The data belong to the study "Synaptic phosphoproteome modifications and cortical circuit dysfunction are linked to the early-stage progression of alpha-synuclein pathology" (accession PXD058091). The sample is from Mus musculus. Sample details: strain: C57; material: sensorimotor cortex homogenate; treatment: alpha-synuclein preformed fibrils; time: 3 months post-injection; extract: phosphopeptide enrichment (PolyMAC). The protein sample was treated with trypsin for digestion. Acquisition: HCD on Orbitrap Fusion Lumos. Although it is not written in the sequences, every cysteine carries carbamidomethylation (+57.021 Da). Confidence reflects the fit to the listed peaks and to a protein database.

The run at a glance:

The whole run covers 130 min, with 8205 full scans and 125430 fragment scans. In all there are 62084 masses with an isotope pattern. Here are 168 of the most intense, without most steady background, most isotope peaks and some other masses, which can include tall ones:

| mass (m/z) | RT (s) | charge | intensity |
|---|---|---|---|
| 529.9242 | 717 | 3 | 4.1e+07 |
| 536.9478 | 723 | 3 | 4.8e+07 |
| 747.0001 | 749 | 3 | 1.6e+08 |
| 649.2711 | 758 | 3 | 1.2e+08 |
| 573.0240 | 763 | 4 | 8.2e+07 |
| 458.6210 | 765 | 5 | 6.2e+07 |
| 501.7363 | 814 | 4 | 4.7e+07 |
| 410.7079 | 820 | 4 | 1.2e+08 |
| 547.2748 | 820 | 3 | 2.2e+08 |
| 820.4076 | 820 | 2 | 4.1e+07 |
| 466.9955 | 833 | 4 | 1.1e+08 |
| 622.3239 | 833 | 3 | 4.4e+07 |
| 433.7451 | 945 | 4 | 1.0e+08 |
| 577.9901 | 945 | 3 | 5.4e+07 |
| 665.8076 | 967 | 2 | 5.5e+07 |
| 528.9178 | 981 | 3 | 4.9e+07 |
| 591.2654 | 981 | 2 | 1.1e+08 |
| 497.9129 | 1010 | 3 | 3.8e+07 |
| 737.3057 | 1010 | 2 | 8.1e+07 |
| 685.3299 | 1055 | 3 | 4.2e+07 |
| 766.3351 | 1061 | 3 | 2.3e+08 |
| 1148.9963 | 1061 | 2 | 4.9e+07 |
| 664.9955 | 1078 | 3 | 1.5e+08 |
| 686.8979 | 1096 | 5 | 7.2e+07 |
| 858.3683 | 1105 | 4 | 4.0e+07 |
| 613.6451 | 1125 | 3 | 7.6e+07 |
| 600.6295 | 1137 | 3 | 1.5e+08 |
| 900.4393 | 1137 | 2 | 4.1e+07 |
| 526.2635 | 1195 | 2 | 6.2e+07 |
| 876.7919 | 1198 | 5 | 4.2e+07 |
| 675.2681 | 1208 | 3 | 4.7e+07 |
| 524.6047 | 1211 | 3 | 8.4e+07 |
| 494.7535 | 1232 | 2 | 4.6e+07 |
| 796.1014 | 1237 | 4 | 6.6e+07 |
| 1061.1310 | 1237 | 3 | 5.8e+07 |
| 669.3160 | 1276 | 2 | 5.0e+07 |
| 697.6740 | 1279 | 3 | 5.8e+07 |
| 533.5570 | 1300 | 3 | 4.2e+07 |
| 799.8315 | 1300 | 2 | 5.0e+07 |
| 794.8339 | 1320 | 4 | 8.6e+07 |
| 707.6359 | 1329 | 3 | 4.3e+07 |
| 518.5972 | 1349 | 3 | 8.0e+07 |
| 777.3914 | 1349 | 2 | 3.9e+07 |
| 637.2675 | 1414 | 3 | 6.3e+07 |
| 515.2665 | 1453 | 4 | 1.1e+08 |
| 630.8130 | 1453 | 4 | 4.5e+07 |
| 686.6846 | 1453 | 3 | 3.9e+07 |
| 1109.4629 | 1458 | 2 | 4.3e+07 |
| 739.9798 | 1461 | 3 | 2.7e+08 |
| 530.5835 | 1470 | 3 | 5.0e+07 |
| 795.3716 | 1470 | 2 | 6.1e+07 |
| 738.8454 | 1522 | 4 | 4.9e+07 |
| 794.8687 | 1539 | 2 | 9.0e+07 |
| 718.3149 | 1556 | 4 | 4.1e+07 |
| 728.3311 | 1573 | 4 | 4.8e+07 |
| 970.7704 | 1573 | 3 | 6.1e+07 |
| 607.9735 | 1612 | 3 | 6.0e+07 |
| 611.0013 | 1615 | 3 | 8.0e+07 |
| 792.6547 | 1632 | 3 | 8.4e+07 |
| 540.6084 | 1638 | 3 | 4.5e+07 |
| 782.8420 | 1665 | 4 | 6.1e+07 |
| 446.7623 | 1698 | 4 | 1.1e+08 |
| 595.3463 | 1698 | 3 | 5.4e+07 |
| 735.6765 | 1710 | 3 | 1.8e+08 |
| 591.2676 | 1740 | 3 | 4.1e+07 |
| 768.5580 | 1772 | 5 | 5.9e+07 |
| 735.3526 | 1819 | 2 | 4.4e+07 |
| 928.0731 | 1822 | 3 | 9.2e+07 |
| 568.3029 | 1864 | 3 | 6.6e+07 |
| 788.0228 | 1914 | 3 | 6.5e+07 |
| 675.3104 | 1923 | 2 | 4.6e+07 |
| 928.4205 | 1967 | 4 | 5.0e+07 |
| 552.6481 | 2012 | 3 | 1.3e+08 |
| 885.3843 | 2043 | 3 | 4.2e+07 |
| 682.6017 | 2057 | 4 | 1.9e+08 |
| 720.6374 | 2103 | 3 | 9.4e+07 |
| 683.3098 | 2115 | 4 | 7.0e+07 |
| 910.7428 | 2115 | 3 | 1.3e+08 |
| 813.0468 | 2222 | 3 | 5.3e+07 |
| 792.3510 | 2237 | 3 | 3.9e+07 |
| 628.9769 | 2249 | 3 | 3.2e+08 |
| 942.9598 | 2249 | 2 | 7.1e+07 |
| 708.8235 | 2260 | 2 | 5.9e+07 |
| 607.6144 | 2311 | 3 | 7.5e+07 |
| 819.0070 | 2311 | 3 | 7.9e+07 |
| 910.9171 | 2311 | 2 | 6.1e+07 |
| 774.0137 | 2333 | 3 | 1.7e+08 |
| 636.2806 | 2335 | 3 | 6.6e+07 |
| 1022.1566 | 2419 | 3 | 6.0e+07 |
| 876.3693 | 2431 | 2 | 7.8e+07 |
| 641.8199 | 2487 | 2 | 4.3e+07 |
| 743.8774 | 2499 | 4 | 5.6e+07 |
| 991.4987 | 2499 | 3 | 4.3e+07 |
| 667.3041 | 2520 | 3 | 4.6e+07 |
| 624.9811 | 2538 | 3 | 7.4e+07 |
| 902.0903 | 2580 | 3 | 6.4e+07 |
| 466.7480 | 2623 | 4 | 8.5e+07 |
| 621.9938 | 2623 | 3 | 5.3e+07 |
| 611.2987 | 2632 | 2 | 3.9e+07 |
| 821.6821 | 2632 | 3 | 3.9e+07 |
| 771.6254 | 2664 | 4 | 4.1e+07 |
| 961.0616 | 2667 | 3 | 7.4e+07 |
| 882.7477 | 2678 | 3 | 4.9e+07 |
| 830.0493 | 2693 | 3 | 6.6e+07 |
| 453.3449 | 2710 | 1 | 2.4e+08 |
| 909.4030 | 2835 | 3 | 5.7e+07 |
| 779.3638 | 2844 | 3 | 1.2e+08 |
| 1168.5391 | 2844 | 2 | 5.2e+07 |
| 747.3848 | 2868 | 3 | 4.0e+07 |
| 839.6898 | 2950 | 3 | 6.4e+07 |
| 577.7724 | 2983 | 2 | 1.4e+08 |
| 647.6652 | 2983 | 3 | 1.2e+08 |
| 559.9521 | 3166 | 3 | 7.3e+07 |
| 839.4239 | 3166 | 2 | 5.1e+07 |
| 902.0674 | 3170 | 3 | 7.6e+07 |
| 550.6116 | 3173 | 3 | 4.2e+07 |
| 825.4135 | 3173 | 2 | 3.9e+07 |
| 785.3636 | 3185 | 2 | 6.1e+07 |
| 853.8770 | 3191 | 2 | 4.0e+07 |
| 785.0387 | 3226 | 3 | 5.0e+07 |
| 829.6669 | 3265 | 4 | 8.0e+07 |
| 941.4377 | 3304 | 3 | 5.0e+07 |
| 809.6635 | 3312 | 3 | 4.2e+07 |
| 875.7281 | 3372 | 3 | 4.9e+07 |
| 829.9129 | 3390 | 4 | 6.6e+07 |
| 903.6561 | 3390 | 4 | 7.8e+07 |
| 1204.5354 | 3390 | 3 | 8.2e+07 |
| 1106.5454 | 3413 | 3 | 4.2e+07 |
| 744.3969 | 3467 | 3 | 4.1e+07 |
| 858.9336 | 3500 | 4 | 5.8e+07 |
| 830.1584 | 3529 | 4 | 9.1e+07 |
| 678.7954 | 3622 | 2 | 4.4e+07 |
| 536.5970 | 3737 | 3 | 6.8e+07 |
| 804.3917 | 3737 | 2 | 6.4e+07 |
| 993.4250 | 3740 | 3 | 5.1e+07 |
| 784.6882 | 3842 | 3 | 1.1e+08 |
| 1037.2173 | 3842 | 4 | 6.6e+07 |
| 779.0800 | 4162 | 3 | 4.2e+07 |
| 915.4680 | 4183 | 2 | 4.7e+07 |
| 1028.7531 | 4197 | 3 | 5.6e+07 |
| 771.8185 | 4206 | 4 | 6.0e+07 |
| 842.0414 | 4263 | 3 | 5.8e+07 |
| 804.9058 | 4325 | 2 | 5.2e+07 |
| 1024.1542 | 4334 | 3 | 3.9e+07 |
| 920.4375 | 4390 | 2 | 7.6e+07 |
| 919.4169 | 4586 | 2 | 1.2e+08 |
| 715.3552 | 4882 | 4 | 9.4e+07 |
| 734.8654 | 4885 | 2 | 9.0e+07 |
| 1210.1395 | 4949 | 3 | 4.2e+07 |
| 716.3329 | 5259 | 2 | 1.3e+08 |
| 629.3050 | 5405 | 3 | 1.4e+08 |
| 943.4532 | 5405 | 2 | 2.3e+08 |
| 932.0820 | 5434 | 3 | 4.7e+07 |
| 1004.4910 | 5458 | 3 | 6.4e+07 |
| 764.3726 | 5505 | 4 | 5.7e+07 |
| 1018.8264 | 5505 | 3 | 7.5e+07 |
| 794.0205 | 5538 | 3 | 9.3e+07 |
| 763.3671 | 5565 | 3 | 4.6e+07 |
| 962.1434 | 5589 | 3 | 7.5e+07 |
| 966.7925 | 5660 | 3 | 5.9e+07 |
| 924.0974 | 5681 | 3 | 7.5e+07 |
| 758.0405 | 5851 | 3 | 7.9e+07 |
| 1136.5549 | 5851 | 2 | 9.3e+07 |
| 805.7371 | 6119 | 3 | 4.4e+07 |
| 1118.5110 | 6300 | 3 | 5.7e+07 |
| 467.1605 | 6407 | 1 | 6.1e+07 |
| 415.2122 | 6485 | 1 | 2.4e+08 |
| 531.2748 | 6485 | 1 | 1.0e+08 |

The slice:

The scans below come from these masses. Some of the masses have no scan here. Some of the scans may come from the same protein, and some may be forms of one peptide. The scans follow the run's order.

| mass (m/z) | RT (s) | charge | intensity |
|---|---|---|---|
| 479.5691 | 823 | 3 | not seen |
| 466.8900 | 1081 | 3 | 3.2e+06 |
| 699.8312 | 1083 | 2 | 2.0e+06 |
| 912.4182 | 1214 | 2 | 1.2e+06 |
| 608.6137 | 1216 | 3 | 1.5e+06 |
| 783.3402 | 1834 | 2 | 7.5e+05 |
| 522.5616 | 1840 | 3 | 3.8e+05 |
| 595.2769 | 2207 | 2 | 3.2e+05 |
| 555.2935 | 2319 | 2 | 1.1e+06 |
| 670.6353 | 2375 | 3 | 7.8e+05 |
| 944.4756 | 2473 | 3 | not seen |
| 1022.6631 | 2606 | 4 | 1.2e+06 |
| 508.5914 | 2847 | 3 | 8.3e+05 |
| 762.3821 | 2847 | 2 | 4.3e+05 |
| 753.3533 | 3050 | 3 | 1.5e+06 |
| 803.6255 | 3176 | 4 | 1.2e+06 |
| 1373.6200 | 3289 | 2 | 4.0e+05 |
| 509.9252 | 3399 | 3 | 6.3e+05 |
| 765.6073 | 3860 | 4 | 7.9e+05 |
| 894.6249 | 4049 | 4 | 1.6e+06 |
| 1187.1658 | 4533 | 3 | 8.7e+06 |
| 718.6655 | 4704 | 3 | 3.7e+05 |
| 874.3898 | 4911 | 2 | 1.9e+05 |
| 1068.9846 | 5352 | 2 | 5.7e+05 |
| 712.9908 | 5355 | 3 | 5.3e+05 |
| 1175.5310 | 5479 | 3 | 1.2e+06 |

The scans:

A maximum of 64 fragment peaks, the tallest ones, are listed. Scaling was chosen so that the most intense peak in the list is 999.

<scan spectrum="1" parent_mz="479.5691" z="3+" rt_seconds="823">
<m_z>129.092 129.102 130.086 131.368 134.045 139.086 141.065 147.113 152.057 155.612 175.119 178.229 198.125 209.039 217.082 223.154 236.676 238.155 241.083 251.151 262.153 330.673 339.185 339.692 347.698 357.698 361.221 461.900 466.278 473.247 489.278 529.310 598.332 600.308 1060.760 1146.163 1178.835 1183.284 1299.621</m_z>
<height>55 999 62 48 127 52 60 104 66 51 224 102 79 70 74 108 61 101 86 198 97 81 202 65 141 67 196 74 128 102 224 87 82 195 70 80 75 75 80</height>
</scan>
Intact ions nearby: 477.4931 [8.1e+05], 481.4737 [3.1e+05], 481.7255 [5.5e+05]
Annotation:
175.119 → y1 +R
262.153 → y2 +S
361.221 → y3 +V
489.278 → y4 +Q
357.698 → y6^2 +PQ
600.308 → y5-17
Call: KLEGQS[Phospho]PQQVSR
Confidence: good
Source protein: Tax1-binding protein 1 homolog (Tax1bp1, Q3UKC1)

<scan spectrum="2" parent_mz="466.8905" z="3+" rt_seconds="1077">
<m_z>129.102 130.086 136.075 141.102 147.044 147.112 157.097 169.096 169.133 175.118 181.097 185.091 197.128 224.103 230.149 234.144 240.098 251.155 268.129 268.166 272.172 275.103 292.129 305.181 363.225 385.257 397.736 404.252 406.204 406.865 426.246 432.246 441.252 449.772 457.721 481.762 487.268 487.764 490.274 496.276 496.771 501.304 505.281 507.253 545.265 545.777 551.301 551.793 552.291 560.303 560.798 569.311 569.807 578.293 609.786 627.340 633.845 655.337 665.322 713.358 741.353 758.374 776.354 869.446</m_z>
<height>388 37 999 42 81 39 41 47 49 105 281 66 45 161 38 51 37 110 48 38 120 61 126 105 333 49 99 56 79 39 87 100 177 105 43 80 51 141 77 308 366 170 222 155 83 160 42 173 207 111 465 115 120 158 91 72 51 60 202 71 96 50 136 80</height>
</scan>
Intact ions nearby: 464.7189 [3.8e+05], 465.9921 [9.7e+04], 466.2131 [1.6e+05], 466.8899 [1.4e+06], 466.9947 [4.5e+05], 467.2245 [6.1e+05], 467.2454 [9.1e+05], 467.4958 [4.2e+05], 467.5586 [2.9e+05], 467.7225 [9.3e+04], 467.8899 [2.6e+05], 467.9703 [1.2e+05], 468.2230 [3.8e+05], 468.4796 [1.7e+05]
Annotation:
175.118 → y1 +R
272.172 → y2 +P
385.257 → y3 +L
363.225 → y6^2 +PSR
292.129 → b2 +YQ
397.736 → y7-98^2
441.252 → y8-98^2
505.281 → y9-98^2
545.265 → y9-18^2
569.311 → y10-98^2
609.786 → y10-17^2
275.103 → b2-17
136.075 → Y immonium
569.807 → y10-98^2 13C
Call: YQQSS[Phospho]PSRLPR
Confidence: good
Source protein: RIKEN cDNA D430041D05 gene (D430041D05Rik, A0A2R8VKG2)

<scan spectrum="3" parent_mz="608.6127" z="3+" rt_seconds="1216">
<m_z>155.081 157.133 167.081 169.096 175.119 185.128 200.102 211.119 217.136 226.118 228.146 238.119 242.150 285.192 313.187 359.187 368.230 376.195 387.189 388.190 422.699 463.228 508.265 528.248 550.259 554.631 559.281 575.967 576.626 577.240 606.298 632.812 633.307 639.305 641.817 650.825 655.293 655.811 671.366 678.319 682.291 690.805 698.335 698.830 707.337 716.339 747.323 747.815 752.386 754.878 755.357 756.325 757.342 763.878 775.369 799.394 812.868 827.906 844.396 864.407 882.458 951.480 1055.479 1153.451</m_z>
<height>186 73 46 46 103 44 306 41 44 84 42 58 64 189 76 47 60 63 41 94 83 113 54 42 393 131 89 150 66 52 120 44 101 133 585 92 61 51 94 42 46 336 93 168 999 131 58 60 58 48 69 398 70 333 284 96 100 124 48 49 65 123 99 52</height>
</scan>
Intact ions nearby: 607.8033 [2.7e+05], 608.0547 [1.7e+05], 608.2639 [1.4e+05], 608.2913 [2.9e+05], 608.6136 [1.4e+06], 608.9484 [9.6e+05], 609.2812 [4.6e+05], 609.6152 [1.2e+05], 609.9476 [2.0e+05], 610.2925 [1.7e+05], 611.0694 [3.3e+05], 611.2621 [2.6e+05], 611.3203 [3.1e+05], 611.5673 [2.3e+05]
Annotation:
175.119 → y1 +R
376.195 → y4 +GSG
463.228 → y5 +S
550.259 → y6 +S
678.319 → y7 +Q
775.369 → y8 +P
388.190 → y8^2
1153.451 → y11 +PNS[Phospho]
577.240 → y11^2
655.293 → y12^2 +R
690.805 → y13^2 +A
756.325 → y14^2 +M
812.868 → y15^2 +L
200.102 → b3 +AGA
313.187 → b4 +L
671.366 → b7 +MAR
882.458 → b9 +PN
844.396 → y9-98
422.699 → y9-98^2
1055.479 → y11-98
528.248 → y11-98^2
606.298 → y12-98^2
641.817 → y13-98^2
682.291 → y13-17^2
707.337 → y14-98^2
747.323 → y14-18^2
747.815 → y14-17^2
763.878 → y15-98^2
799.394 → y16-98^2
827.906 → y17-98^2
951.480 → b10-98
285.192 → a4
157.133 → int AL-28
185.128 → int AL
226.118 → int PQ
228.146 → int AR
242.150 → int GAL
359.187 → int MAR
Call: AGALMARPNS[Phospho]PQSSGSGR
Confidence: firm
Source protein: Ankyrin repeat domain-containing protein 63 (Ankrd63, A2ARS0)

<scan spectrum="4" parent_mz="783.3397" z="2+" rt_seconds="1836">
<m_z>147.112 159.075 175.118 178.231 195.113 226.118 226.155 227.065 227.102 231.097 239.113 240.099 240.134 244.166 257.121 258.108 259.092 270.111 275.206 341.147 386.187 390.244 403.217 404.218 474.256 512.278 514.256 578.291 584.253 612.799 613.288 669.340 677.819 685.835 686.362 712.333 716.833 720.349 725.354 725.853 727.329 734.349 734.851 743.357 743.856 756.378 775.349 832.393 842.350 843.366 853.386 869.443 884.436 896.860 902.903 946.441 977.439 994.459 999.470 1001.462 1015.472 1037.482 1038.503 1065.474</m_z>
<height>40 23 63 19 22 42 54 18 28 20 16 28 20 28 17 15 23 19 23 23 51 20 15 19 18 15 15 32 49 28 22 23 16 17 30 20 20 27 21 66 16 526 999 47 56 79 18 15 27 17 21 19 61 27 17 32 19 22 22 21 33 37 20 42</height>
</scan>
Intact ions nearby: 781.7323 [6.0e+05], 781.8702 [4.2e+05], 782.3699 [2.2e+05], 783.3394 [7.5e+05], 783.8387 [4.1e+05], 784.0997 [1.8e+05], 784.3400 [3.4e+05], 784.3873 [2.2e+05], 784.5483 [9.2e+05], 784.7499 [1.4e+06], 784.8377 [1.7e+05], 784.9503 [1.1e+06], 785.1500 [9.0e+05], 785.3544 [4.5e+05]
Annotation:
175.118 → y1 +R
403.217 → y3 +PM
474.256 → y4 +A
756.378 → y7 +PGQ
884.436 → y8 +Q
999.470 → y9 +D
578.291 → y10^2 +R
386.187 → y3-17
612.799 → y11-98^2
584.253 → b5-98
994.459 → b9-98
1065.474 → b10-98
734.349 → parent-98^2
341.147 → int DQP
Call: GWS[Phospho]RDQPGQAPMR
Confidence: firm
Source protein: Garnl1 protein (Ralgapa1, B7ZNA3)

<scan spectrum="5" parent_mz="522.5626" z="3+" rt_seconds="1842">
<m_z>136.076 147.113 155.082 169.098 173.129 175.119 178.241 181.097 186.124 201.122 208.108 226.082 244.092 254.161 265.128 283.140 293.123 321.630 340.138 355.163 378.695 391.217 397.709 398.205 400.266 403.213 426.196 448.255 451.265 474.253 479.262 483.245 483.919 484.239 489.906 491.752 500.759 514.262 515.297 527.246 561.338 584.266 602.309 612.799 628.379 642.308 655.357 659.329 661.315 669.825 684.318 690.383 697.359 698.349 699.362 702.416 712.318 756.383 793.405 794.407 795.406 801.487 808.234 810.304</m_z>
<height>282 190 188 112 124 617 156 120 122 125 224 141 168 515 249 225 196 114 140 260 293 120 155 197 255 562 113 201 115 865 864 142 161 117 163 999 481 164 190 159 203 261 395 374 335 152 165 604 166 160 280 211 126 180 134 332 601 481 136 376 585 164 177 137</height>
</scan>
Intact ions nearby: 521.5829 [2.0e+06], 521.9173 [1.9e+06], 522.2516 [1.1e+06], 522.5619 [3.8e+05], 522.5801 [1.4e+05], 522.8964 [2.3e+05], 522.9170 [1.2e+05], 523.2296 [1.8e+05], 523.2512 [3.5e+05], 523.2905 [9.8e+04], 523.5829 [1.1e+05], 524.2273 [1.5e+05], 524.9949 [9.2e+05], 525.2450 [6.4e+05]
Same neutral mass as scan 4, in a different charge state and at about the same time. Shared peaks include that scan's y1, y3, y4 and y7.
Annotation:
175.119 → y1 +R
403.213 → y3 +PM
474.253 → y4 +A
602.309 → y5 +Q
659.329 → y6 +G
756.383 → y7 +P
378.695 → y7^2
642.308 → y6-17
612.799 → y11-98^2
712.318 → b6-98
489.906 → parent-98^3
283.140 → int QPG
Call: GWS[Phospho]RDQPGQAPMR
Confidence: firm
Source protein: Garnl1 protein (Ralgapa1, B7ZNA3)

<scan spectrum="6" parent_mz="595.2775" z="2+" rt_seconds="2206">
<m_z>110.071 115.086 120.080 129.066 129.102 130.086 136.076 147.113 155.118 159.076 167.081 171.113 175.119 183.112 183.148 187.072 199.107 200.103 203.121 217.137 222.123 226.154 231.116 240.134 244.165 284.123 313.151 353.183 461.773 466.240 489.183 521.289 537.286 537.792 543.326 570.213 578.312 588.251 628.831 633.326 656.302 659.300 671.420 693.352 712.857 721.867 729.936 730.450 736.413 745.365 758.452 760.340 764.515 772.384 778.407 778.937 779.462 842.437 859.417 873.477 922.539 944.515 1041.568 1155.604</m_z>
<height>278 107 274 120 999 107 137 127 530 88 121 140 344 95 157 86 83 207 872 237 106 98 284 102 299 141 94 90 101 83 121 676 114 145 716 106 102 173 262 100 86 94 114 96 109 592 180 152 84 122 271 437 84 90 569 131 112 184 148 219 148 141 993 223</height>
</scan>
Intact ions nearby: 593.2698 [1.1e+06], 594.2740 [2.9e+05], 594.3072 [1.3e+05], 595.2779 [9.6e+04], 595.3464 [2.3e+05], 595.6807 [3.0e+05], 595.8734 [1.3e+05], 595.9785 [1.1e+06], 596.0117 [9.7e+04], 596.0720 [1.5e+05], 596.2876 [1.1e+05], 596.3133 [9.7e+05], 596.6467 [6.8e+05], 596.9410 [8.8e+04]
Annotation:
175.119 → y1 +R
489.183 → y3 +AY[Phospho]
588.251 → y4 +V
659.300 → y5 +A
760.340 → y6 +T
859.417 → y7 +V
129.066 → b2 +GA
200.103 → b3 +A
136.076 → Y immonium
Call: GAAMVTAVAY[Phospho]R
Confidence: good
Source protein: Hexokinase-1 (Hk1, P17710) (or a close relative)
Likely also present: VMLGETNPADSKPGTIR, charge 3, m/z 595.98; its peaks: b2 231.116, y5 543.326, y6 671.420, y7 758.452, y8 873.477, y9 944.515, y10 1041.568

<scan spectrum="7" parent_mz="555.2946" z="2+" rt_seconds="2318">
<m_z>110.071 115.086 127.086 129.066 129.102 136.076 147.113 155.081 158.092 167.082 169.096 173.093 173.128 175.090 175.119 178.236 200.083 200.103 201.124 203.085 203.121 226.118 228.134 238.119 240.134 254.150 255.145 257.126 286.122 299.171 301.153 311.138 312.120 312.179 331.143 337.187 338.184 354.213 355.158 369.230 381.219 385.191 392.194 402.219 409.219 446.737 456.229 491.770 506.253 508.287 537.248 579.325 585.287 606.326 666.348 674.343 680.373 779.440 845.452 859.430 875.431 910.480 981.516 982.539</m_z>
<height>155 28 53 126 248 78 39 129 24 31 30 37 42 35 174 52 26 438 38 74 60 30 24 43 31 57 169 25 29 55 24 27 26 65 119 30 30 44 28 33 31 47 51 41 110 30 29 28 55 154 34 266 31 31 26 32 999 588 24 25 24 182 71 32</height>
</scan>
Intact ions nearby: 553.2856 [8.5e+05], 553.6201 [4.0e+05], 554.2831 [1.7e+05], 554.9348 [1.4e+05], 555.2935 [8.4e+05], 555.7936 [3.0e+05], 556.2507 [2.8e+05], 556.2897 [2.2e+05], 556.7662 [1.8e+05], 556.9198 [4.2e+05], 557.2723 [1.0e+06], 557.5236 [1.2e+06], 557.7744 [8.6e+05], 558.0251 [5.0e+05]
Against scan 6, the neutral mass is about 79.97 Da lighter. Shared peaks include that scan's b2, b3 and y1. Shifted by that mass: that scan's y3 to 409.219, y4 to 508.287, y5 to 579.325, y6 to 680.373, y7 to 779.440.
Annotation:
175.119 → y1 +R
338.184 → y2 +Y
409.219 → y3 +A
508.287 → y4 +V
579.325 → y5 +A
680.373 → y6 +T
779.440 → y7 +V
910.480 → y8 +M
981.516 → y9 +A
129.066 → b2 +GA
200.103 → b3 +A
331.143 → b4 +M
158.092 → y1-17
392.194 → y3-17
381.219 → y7-18^2
446.737 → y8-18^2
155.081 → int TA-18
173.093 → int TA
173.128 → int VT-28
175.090 → int AM-28
201.124 → int VT
203.085 → int AM
136.076 → Y immonium
Call: GAAMVTAVAYR
Confidence: firm
Source protein: Hexokinase-1 (Hk1, P17710) (or a close relative)

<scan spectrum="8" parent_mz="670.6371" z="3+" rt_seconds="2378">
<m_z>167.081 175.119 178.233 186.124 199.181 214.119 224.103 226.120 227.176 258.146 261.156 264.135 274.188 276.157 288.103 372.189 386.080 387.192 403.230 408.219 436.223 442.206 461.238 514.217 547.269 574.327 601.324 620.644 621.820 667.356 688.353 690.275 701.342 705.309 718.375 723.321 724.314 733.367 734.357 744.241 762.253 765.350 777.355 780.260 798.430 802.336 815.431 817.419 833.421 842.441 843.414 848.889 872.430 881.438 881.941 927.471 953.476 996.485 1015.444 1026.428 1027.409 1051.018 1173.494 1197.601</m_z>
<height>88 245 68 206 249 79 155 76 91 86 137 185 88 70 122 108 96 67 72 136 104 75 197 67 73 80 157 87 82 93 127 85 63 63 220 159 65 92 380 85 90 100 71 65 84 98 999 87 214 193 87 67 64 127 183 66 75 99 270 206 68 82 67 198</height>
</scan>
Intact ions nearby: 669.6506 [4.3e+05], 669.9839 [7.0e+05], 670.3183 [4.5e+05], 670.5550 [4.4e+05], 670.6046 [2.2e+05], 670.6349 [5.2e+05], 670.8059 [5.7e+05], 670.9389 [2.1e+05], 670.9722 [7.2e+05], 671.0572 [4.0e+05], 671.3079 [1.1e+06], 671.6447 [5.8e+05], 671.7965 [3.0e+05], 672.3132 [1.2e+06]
Annotation:
175.119 → y1 +R
274.188 → y2 +V
403.230 → y3 +E
718.375 → y6 +SID
815.431 → y7 +P
408.219 → y7^2
780.260 → b7
690.275 → b13^2
701.342 → y6-17
762.253 → b7-18
Call: GHS[Phospho]ETSTLSSQPSIDEVR
Confidence: speculative
Other contenders: GHSET[Phospho]STLSSQPSIDEVR [speculative]; GHSETS[Phospho]TLSSQPSIDEVR [speculative]; GHSETST[Phospho]LSSQPSIDEVR [speculative]
Localization is not certain.
Source protein: RIKEN cDNA D430041D05 gene (D430041D05Rik, A0A2R8VKG2)

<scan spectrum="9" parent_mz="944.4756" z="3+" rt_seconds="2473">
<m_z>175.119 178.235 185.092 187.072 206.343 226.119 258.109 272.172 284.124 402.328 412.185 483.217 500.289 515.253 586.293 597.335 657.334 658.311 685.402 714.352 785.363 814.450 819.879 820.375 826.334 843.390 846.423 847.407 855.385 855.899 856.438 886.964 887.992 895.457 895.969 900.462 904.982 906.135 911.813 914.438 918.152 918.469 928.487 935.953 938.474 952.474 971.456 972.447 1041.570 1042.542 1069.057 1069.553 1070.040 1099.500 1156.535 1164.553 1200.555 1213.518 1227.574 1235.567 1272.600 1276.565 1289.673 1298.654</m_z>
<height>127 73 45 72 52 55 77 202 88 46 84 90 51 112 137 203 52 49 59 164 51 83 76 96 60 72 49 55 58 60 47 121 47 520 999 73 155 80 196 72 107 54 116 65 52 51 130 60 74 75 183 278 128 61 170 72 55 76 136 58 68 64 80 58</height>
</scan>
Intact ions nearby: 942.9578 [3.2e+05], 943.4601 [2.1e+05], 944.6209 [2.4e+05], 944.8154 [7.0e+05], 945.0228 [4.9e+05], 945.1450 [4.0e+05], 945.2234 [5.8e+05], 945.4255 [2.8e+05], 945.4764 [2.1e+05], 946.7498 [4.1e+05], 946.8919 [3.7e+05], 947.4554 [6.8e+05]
Annotation:
175.119 → y1 +R
500.289 → y4 +VPE
597.335 → y5 +P
1227.574 → y12
1069.553 → b10
657.334 → b12^2 +ML
895.457 → b17^2
1041.570 → a10
938.474 → parent-18^3
226.119 → int GAP
258.109 → int AGE
Call: MGWGAPLLSRMLHGPGQAGETSPVPER
Confidence: tentative
Source protein: Hexokinase-1 (Hk1, P17710), if the peptide is right

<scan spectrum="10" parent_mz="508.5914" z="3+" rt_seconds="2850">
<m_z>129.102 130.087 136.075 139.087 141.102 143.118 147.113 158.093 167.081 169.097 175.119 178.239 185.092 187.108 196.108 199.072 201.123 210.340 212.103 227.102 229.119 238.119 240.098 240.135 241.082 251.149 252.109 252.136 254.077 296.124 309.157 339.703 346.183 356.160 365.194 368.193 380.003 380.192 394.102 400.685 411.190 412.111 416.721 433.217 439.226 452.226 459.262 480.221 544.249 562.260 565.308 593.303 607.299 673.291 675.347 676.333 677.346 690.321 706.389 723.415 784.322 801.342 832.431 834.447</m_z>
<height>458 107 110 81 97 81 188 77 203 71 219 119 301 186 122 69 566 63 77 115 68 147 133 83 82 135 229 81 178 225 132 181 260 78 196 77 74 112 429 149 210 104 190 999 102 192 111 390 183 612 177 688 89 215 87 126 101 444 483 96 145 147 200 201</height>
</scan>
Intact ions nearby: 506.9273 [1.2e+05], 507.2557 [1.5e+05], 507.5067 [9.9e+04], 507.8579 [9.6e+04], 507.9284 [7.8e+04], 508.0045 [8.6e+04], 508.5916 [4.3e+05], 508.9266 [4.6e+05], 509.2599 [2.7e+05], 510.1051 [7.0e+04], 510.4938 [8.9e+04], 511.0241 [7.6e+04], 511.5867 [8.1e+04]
Annotation:
175.119 → y1 +R
346.183 → y3 +GN
433.217 → y4 +S
562.260 → y5 +E
690.321 → y6 +Q
229.119 → b2 +DL
480.221 → b4 +NH
593.303 → b5 +L
706.389 → b6 +L
834.447 → b7 +Q
158.093 → y1-17
544.249 → y5-18
673.291 → y6-17
801.342 → y7-17
400.685 → y7-18^2
201.123 → a2
452.226 → a4
565.308 → a5
251.149 → int HL
252.109 → int NH
365.194 → int LNH
Call: DLNHLLQQESGNR
Confidence: firm
Source protein: ERC protein 2 (Erc2, Q6PH08)

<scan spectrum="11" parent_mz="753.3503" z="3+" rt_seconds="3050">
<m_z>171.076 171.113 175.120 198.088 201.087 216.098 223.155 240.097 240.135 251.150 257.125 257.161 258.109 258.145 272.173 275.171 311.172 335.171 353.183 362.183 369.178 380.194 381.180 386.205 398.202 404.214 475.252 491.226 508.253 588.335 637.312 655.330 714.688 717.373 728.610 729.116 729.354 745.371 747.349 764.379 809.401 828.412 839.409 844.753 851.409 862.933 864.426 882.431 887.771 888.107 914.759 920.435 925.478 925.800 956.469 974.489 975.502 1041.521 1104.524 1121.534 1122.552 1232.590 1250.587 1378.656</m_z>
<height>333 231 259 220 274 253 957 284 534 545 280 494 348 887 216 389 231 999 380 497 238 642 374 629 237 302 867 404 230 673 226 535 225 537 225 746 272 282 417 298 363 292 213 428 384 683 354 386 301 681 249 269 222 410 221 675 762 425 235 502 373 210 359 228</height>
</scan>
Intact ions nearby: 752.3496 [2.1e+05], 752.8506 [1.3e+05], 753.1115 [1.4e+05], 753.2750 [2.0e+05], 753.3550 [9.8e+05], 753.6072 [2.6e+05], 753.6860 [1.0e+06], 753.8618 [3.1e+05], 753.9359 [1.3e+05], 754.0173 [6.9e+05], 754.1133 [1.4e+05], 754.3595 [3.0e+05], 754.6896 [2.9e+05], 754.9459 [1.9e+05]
Annotation:
275.171 → y2 +QK
404.214 → y3 +E
475.252 → y4 +A
588.335 → y5 +L
717.373 → y6 +E
974.489 → y8 +EQ
1121.534 → y9 +F
1250.587 → y10 +E
216.098 → b2 +QS
257.161 → y2-18
258.145 → y2-17
386.205 → y3-18
828.412 → y7-17
956.469 → y8-18
1104.524 → y9-17
1232.590 → y10-18
198.088 → b2-18
398.202 → b4-98
747.349 → parent-18^3
Call: QSS[Phospho]LQQQKEFEQELAEQK
Confidence: good
Other contenders: QS[Phospho]SLQQQKEFEQELAEQK [speculative]
Localization is not certain.
Source protein: Nesprin-1 (Syne1, Q6ZWR6)

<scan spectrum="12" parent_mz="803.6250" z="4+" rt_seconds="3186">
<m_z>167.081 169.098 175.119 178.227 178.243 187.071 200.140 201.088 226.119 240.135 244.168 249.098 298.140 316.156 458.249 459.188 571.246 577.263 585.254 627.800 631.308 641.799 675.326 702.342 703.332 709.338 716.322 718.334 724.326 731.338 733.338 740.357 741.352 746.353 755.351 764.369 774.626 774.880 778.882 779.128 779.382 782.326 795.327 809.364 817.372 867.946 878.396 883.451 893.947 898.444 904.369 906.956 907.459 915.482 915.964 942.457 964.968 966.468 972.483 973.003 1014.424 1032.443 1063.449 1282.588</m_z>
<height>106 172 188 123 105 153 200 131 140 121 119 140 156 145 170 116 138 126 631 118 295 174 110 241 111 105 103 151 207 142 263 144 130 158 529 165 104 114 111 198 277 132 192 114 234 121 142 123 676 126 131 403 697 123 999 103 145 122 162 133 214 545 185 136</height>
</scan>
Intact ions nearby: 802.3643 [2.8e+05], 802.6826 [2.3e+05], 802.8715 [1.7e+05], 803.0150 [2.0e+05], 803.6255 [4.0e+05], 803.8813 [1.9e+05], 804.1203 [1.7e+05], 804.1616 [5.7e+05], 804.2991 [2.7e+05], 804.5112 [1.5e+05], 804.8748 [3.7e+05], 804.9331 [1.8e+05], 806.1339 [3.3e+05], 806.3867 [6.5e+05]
Annotation:
175.119 → y1 +R
915.482 → y8
458.249 → y8^2
577.263 → y10^2 +S[Phospho]A
964.968 → y17^2
904.369 → b8
1032.443 → b9 +Q
585.254 → b10^2 +H
1282.588 → b11 +L
641.799 → b11^2
817.372 → b22^3
898.444 → y8-17
718.334 → y13-17^2
915.964 → y17-98^2
249.098 → b2-17
1014.424 → b9-18
778.882 → parent-98^4
226.119 → int APG
779.128 → parent-98^4 13C
779.382 → parent-98^4 13C2
Call: HQETYGSTQHLPYSEVVTS[Phospho]APGTMTRPR isolated at M+1
Confidence: tentative
Other contenders: HQETYGSTQHLPYS[Phospho]EVVTSAPGTMTRPR isolated at M+1 [speculative]; HQETYGSTQHLPYSEVVT[Phospho]SAPGTMTRPR isolated at M+1 [speculative]; HQETYGSTQHLPY[Phospho]SEVVTSAPGTMTRPR isolated at M+1 [speculative]
Localization is not certain.
Source protein: RIKEN cDNA D430041D05 gene (D430041D05Rik, A0A2R8VKG2)

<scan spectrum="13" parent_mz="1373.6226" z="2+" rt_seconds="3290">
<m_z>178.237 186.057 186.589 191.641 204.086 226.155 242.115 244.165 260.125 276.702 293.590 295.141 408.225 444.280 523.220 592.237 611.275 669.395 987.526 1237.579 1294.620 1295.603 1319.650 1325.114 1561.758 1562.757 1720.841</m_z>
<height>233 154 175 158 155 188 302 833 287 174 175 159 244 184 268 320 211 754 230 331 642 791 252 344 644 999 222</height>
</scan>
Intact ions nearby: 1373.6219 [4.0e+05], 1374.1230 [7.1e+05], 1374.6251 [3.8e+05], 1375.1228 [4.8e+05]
Annotation:
244.165 → y2 +PK
444.280 → y4 +SL
669.395 → y6 +PQ
1237.579 → y11
1294.620 → y12 +G
1561.758 → y15 +PAV
260.125 → b3 +TAS
226.155 → y2-18
242.115 → b3-18
1562.757 → y15 13C
Call: TASISSS[Phospho]PSEGTPAVGSYGCTPQSLPK
Confidence: tentative
Other contenders: TASISSSPSEGT[Phospho]PAVGSYGCTPQSLPK [speculative]; TASISSSPS[Phospho]EGTPAVGSYGCTPQSLPK [speculative]; TASISS[Phospho]SPSEGTPAVGSYGCTPQSLPK [speculative]
Localization is not certain.
Source protein: La-related protein 1 (Larp1, Q6ZQ58), if the peptide is right

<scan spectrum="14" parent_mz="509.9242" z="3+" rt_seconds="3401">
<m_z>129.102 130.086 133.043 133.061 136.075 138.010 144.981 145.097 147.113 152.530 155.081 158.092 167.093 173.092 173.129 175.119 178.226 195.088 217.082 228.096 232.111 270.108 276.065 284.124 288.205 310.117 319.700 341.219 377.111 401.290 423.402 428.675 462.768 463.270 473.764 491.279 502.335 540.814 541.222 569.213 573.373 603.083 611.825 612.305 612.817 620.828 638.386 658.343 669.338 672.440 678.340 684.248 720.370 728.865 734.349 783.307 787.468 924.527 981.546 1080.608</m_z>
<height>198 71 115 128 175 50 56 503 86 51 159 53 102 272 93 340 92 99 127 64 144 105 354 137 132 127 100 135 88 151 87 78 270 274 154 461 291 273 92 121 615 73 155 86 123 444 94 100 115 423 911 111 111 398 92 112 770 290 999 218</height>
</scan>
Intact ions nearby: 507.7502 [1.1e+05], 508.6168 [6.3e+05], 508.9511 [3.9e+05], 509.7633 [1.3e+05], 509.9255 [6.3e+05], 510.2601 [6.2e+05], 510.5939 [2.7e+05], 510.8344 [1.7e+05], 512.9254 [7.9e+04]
Annotation:
175.119 → y1 +R
288.205 → y2 +L
401.290 → y3 +L
502.335 → y4 +T
573.373 → y5 +A
672.440 → y6 +V
787.468 → y7 +D
924.527 → y8 +H
462.768 → y8^2
981.546 → y9 +G
491.279 → y9^2
1080.608 → y10 +V
540.814 → y10^2
620.828 → y11^2 +C
678.340 → y12^2 +D
728.865 → y13^2 +T
173.092 → b2 +AT
158.092 → y1-17
611.825 → y11-18^2
669.338 → y12-18^2
155.081 → b2-18
270.108 → b3-18
145.097 → a2
167.093 → int GH-28
195.088 → int GH
217.082 → int TD
276.065 → int DC
310.117 → int GHD
377.111 → int TDC
133.043 → C(cam) immonium
463.270 → y8^2 13C
Call: ATDCVGHDVATLLR
Confidence: firm
Source protein: Hexokinase-1 (Hk1, P17710)

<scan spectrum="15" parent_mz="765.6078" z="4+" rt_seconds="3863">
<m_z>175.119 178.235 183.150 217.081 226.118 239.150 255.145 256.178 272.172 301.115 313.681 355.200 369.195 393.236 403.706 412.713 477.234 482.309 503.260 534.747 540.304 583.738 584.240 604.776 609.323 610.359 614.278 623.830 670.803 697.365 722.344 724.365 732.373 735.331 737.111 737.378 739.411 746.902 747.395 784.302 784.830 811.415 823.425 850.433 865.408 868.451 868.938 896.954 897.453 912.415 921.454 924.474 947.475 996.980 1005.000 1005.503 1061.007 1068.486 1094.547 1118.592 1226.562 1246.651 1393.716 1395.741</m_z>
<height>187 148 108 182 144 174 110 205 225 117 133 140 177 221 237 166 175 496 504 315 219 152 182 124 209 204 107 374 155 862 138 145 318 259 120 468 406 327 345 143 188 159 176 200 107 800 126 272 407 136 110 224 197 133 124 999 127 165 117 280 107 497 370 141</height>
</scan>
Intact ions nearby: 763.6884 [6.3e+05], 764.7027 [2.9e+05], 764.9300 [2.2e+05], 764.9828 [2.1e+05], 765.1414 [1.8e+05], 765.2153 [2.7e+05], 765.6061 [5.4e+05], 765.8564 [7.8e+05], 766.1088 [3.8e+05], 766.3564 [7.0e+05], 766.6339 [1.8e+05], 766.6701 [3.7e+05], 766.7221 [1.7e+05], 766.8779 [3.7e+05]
Annotation:
175.119 → y1 +R
272.172 → y2 +P
482.309 → y4 +PL
610.359 → y5 +Q
739.411 → y6 +E
868.451 → y7 +E
1005.503 → y8 +H
503.260 → y8^2
1118.592 → y9 +L
1246.651 → y11 +GA
623.830 → y11^2
1393.716 → y12 +F
697.365 → y12^2
746.902 → y13^2 +V
811.415 → y14^2 +E
896.954 → y16^2 +GN
947.475 → y17^2 +T
1005.000 → y18^2 +D
256.178 → b2 +VR
393.236 → b3 +H
540.304 → b4 +F
583.738 → b9^2
784.302 → b13^2
255.145 → y2-17
850.433 → y7-18
1061.007 → y19-17^2
239.150 → b2-17
609.323 → b5-98
737.378 → b6-98
369.195 → b6-98^2
412.713 → b7-98^2
477.234 → b8-98^2
1068.486 → b9-98
534.747 → b9-98^2
1226.562 → b11-98
670.803 → b12-98^2
735.331 → b13-98^2
217.081 → int SE
226.118 → int QP
301.115 → int GNE
584.240 → b9^2 13C
897.453 → y16^2 13C
Call: VRHFS[Phospho]QSEDTGNEVFGALHEEQPLPR
Confidence: good
Other contenders: VRHFSQS[Phospho]EDTGNEVFGALHEEQPLPR [speculative]
Localization is not certain.
Source protein: Garnl1 protein (Ralgapa1, B7ZNA3)

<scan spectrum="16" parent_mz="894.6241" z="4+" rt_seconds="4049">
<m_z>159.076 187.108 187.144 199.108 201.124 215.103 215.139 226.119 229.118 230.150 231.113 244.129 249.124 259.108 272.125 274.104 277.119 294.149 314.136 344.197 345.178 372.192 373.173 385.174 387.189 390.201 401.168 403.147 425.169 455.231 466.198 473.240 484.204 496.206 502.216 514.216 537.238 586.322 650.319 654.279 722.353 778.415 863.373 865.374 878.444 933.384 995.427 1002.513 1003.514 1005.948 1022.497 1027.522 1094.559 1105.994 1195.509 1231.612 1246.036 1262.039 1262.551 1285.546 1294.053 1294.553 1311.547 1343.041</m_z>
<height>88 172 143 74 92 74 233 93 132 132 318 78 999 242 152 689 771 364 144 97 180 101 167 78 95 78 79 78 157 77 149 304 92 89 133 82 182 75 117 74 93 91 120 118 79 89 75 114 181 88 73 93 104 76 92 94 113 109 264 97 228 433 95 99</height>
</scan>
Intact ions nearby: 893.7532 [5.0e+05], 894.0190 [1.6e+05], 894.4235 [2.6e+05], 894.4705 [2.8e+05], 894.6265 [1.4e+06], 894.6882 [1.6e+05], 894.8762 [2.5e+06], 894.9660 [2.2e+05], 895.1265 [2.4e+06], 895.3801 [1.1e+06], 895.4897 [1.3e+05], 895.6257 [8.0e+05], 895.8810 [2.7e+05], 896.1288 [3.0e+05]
Annotation:
294.149 → y2 +M[Oxidation]K
466.198 → y4 +GD
537.238 → y5 +A
650.319 → y6 +L
778.415 → y7 +K
1343.041 → y23^2
277.119 → b2 +EF
390.201 → b3 +I
230.150 → y2-64
345.178 → y3-64
586.322 → y6-64
1262.551 → y11-18
865.374 → y15-98^2
1294.053 → y23-98^2
259.108 → b2-18
372.192 → b3-18
473.240 → b4-18
249.124 → a2
272.125 → int GDV
274.104 → int TGD
314.136 → int PTD
373.173 → int EDK
385.174 → int PTDA
387.189 → int ITGD
401.168 → int GDVE
403.147 → int DAES
502.216 → int EEDK
514.216 → int PTDAE
1294.553 → y23-98^2 13C
Call: EFITGDVEPTDAESAWHS[Phospho]ENEEEDKLAGDM[Oxidation]K
Confidence: fair
Other contenders: EFITGDVEPTDAES[Phospho]AWHSENEEEDKLAGDM[Oxidation]K [speculative]; EFITGDVEPT[Phospho]DAESAWHSENEEEDKLAGDM[Oxidation]K [speculative]
Localization is not certain.
Source protein: Nucleosome assembly protein 1-like 4 (Nap1l4, Q78ZA7)

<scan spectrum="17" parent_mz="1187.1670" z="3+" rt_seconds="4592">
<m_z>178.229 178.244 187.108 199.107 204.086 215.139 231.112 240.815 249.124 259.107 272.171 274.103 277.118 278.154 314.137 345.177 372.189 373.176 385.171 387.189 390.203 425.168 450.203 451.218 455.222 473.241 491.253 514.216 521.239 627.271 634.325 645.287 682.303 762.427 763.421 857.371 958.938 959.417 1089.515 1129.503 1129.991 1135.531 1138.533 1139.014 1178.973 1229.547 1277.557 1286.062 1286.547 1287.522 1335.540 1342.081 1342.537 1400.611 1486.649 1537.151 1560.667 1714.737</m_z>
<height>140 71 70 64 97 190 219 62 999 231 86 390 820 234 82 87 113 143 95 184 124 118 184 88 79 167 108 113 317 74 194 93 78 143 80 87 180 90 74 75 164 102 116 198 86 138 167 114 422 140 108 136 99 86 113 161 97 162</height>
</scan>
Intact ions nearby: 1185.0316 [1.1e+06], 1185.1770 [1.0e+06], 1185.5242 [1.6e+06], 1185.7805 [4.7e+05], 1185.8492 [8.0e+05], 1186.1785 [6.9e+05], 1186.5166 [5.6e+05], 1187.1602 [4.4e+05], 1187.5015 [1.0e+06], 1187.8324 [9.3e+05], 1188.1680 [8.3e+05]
Annotation:
278.154 → y2 +MK
450.203 → y4 +GD
521.239 → y5 +A
634.325 → y6 +L
762.427 → y7 +K
1135.531 → y10 +EED
277.118 → b2 +EF
390.203 → b3 +I
491.253 → b4 +T
1089.515 → b10
857.371 → y15-98^2
1129.503 → y20-98^2
1286.062 → y23-98^2
259.107 → b2-18
372.189 → b3-18
473.241 → b4-18
645.287 → b6-18
249.124 → a2
199.107 → int PT
215.139 → int IT
274.103 → int TGD
314.137 → int PTD
373.176 → int EDK
385.171 → int PTDA
387.189 → int ITGD
514.216 → int PTDAE
Call: EFITGDVEPTDAESAWHS[Phospho]ENEEEDKLAGDMK
Confidence: tentative
Other contenders: EFITGDVEPTDAES[Phospho]AWHSENEEEDKLAGDMK [speculative]
Localization is not certain.
Source protein: Nucleosome assembly protein 1-like 4 (Nap1l4, Q78ZA7)

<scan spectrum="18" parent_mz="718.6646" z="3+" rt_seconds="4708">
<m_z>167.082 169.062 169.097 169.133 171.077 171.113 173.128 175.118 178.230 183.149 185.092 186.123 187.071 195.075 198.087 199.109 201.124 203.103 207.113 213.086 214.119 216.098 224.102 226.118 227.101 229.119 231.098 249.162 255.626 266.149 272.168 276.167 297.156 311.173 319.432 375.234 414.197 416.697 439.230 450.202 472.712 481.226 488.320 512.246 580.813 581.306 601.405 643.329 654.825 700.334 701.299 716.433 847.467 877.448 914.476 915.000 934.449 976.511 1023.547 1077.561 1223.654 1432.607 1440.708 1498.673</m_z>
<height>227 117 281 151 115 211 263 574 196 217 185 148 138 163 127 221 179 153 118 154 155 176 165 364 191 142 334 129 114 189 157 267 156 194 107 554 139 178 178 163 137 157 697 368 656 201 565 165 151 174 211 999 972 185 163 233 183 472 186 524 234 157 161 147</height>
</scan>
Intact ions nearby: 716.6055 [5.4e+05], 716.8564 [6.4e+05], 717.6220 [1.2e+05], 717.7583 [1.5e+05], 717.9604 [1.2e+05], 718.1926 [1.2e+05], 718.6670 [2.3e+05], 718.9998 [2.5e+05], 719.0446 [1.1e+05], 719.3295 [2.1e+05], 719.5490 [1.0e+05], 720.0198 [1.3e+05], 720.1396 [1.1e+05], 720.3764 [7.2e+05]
Annotation:
175.118 → y1 +R
276.167 → y2 +T
375.234 → y3 +V
488.320 → y4 +L
601.405 → y5 +L
716.433 → y6 +D
847.467 → y7 +M
976.511 → y8 +E
1077.561 → y9 +T
216.098 → b2 +QS
198.087 → b2-18
311.173 → b3-18
512.246 → b5-98
167.082 → int PS-18
169.062 → int GE-18
173.128 → int SL-28
185.092 → int PS
187.071 → int GE
201.124 → int SL
203.103 → int ET-28
213.086 → int ET-18
229.119 → int DL
231.098 → int ET
Call: QSLNS[Phospho]PSPGETEMDLLVTR
Confidence: fair
Other contenders: QSLNSPS[Phospho]PGETEMDLLVTR [speculative]
Localization is not certain.
Source protein: RIKEN cDNA D430041D05 gene (D430041D05Rik, A0A2R8VKG2)

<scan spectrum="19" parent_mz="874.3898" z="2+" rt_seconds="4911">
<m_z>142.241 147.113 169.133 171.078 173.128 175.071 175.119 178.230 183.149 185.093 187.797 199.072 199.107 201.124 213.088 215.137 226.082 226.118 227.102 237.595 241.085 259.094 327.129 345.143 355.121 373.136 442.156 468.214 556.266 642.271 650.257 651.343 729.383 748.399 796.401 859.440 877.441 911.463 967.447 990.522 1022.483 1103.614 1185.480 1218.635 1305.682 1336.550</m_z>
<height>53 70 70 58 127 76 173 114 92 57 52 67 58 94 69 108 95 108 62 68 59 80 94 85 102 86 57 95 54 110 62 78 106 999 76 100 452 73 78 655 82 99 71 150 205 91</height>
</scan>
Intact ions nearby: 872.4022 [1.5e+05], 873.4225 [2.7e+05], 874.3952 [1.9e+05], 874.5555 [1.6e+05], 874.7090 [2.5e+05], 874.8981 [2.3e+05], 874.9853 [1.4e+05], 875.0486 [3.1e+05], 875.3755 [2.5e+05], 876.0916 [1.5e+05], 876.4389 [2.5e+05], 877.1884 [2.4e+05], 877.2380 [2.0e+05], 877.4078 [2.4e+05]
Annotation:
175.119 → y1 +R
651.343 → y5
748.399 → y6 +P
877.441 → y7 +E
990.522 → y8 +L
1103.614 → y9 +I
1218.635 → y10 +D
175.071 → b2 +SS
345.143 → b4-98
173.128 → int TV-28
199.107 → int EP-28
201.124 → int TV
227.102 → int EP
Call: SSS[Phospho]TSDILEPFTVER
Confidence: tentative
Other contenders: SSST[Phospho]SDILEPFTVER [speculative]; SS[Phospho]STSDILEPFTVER [speculative]; S[Phospho]SSTSDILEPFTVER [speculative]
Localization is not certain.
Source protein: Garnl1 protein (Ralgapa1, B7ZNA3)

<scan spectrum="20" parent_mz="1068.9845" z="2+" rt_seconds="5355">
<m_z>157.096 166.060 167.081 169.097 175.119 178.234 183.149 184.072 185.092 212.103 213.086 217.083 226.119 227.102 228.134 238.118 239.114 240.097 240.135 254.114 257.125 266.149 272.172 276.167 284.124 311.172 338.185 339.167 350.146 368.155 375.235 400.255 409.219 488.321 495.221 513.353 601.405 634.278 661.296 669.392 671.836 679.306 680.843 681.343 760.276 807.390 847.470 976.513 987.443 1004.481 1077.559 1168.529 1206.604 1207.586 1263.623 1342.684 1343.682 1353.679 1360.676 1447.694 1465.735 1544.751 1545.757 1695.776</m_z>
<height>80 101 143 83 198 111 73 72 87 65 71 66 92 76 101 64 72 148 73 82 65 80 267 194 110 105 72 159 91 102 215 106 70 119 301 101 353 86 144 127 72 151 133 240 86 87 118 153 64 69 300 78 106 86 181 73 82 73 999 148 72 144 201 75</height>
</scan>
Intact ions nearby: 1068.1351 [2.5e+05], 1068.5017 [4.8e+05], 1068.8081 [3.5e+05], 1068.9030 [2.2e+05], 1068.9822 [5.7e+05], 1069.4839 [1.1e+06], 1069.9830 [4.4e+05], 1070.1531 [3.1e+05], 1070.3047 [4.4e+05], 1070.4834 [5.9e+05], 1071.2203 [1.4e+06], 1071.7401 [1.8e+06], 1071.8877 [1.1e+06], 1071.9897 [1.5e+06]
Annotation:
175.119 → y1 +R
276.167 → y2 +T
375.235 → y3 +V
488.321 → y4 +L
601.405 → y5 +L
847.470 → y7 +MD
976.513 → y8 +E
1077.559 → y9 +T
1206.604 → y10 +E
1263.623 → y11 +G
1360.676 → y12 +P
680.843 → y12^2
1544.751 → y14 +PS
671.836 → y12-18^2
807.390 → y15-98^2
495.221 → b5-98
679.306 → b7-98
157.096 → int PS-28
167.081 → int PS-18
185.092 → int PS
228.134 → int LN
284.124 → int PGE
339.167 → int PSPG
1545.757 → y14 13C
Call: [Gln->pyro-Glu]-QSLNS[Phospho]PSPGETEMDLLVTR
Confidence: good
Source protein: RIKEN cDNA D430041D05 gene (D430041D05Rik, A0A2R8VKG2)

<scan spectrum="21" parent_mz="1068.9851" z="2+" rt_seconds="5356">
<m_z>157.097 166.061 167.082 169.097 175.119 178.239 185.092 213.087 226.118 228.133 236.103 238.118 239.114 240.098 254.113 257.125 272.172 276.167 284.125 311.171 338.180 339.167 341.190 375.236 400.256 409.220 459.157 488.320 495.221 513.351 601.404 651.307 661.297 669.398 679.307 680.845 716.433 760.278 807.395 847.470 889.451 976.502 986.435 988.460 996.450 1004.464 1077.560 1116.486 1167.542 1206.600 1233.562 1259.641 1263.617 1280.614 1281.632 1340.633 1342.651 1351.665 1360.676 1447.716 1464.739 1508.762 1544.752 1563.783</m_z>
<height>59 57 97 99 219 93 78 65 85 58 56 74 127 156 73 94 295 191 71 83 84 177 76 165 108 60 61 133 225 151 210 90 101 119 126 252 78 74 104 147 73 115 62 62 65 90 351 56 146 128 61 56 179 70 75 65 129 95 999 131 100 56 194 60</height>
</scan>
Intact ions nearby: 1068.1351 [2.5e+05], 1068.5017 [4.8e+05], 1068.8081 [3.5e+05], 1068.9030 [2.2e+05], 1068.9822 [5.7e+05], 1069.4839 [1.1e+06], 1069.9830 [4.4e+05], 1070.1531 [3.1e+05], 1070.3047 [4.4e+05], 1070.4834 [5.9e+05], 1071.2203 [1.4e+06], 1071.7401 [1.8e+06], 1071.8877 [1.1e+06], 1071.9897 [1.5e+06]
The same precursor as scan 20 and at about the same time. Shared peaks include scan 20's y7, y8, y9, y10, y11, y12, y12^2 and y14.
Annotation:
175.119 → y1 +R
276.167 → y2 +T
375.236 → y3 +V
488.320 → y4 +L
601.404 → y5 +L
716.433 → y6 +D
847.470 → y7 +M
976.502 → y8 +E
1077.560 → y9 +T
1206.600 → y10 +E
1263.617 → y11 +G
1360.676 → y12 +P
680.845 → y12^2
1447.716 → y13 +S
1544.752 → y14 +P
1342.651 → y12-18
807.395 → y15-98^2
1004.464 → y18-18^2
495.221 → b5-98
679.307 → b7-98
157.097 → int PS-28
167.082 → int PS-18
185.092 → int PS
228.133 → int LN
284.125 → int PGE
339.167 → int PSPG
Call: [Gln->pyro-Glu]-QSLNS[Phospho]PSPGETEMDLLVTR
Confidence: firm
Source protein: RIKEN cDNA D430041D05 gene (D430041D05Rik, A0A2R8VKG2)

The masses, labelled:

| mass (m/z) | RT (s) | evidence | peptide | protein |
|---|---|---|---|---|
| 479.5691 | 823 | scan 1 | KLEGQS[Phospho]PQQVSR | Tax1bp1 |
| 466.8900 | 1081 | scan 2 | YQQSS[Phospho]PSRLPR | RIKEN cDNA D430041D05 gene (A0A2R8VKG2) |
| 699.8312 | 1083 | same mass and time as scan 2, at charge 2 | YQQSS[Phospho]PSRLPR | RIKEN cDNA D430041D05 gene (A0A2R8VKG2) |
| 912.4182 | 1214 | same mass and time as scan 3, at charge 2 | AGALMARPNS[Phospho]PQSSGSGR | Ankrd63 |
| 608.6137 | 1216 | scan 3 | AGALMARPNS[Phospho]PQSSGSGR | Ankrd63 |
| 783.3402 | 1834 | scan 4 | GWS[Phospho]RDQPGQAPMR | Ralgapa1 |
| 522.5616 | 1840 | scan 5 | GWS[Phospho]RDQPGQAPMR | Ralgapa1 |
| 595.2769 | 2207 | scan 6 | GAAMVTAVAY[Phospho]R | Hk1 (or a close relative) |
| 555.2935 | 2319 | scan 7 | GAAMVTAVAYR | Hk1 (or a close relative) |
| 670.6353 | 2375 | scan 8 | GHS[Phospho]ETSTLSSQPSIDEVR (site uncertain) | RIKEN cDNA D430041D05 gene (A0A2R8VKG2) |
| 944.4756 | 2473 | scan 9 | MGWGAPLLSRMLHGPGQAGETSPVPER (uncertain) | Hk1, if the peptide is right |
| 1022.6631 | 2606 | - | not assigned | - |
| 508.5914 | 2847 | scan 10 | DLNHLLQQESGNR | Erc2 |
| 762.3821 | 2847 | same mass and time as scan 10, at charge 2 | DLNHLLQQESGNR | Erc2 |
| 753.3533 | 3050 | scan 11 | QSS[Phospho]LQQQKEFEQELAEQK (site uncertain) | Syne1 |
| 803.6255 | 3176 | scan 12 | HQETYGSTQHLPYSEVVTS[Phospho]APGTMTRPR isolated at M+1 (site uncertain) | RIKEN cDNA D430041D05 gene (A0A2R8VKG2) |
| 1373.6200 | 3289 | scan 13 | TASISSS[Phospho]PSEGTPAVGSYGCTPQSLPK (only a guess) | Larp1, if the peptide is right |
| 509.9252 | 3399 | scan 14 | ATDCVGHDVATLLR | Hk1 |
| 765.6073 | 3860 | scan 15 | VRHFS[Phospho]QSEDTGNEVFGALHEEQPLPR (site uncertain) | Ralgapa1 |
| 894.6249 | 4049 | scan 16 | EFITGDVEPTDAESAWHS[Phospho]ENEEEDKLAGDM[Oxidation]K (site uncertain) | Nap1l4 |
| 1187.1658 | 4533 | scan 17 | EFITGDVEPTDAESAWHS[Phospho]ENEEEDKLAGDMK (site uncertain) | Nap1l4 |
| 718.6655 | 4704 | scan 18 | QSLNS[Phospho]PSPGETEMDLLVTR (site uncertain) | RIKEN cDNA D430041D05 gene (A0A2R8VKG2) |
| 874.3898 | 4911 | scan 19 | SSS[Phospho]TSDILEPFTVER (site uncertain) | Ralgapa1 |
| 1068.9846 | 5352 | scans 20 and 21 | [Gln->pyro-Glu]-QSLNS[Phospho]PSPGETEMDLLVTR | RIKEN cDNA D430041D05 gene (A0A2R8VKG2) |
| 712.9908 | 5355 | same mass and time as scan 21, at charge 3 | [Gln->pyro-Glu]-QSLNS[Phospho]PSPGETEMDLLVTR | RIKEN cDNA D430041D05 gene (A0A2R8VKG2) |
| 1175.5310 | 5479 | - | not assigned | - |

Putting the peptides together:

- Scans 2, 8, 12, 18, 20 and 21: 4 peptides of RIKEN cDNA D430041D05 gene (D430041D05Rik, A0A2R8VKG2). These scans cover residues 1725-1743, 1784-1801, 1825-1852 and 2021-2031 of its 2099 residues.
- Scans 4, 5, 15 and 19: 3 peptides of Garnl1 protein (Ralgapa1, B7ZNA3). These scans cover residues 718-730 and 815-855 of its 2082 residues.
- Scans 6, 7 and 14: 2 peptides of Hexokinase-1 (Hk1, P17710). These scans cover residues 508-518 and 681-694 of its 974 residues. 1 of the peptides could also come from a close relative. Scan 9 may belong here too.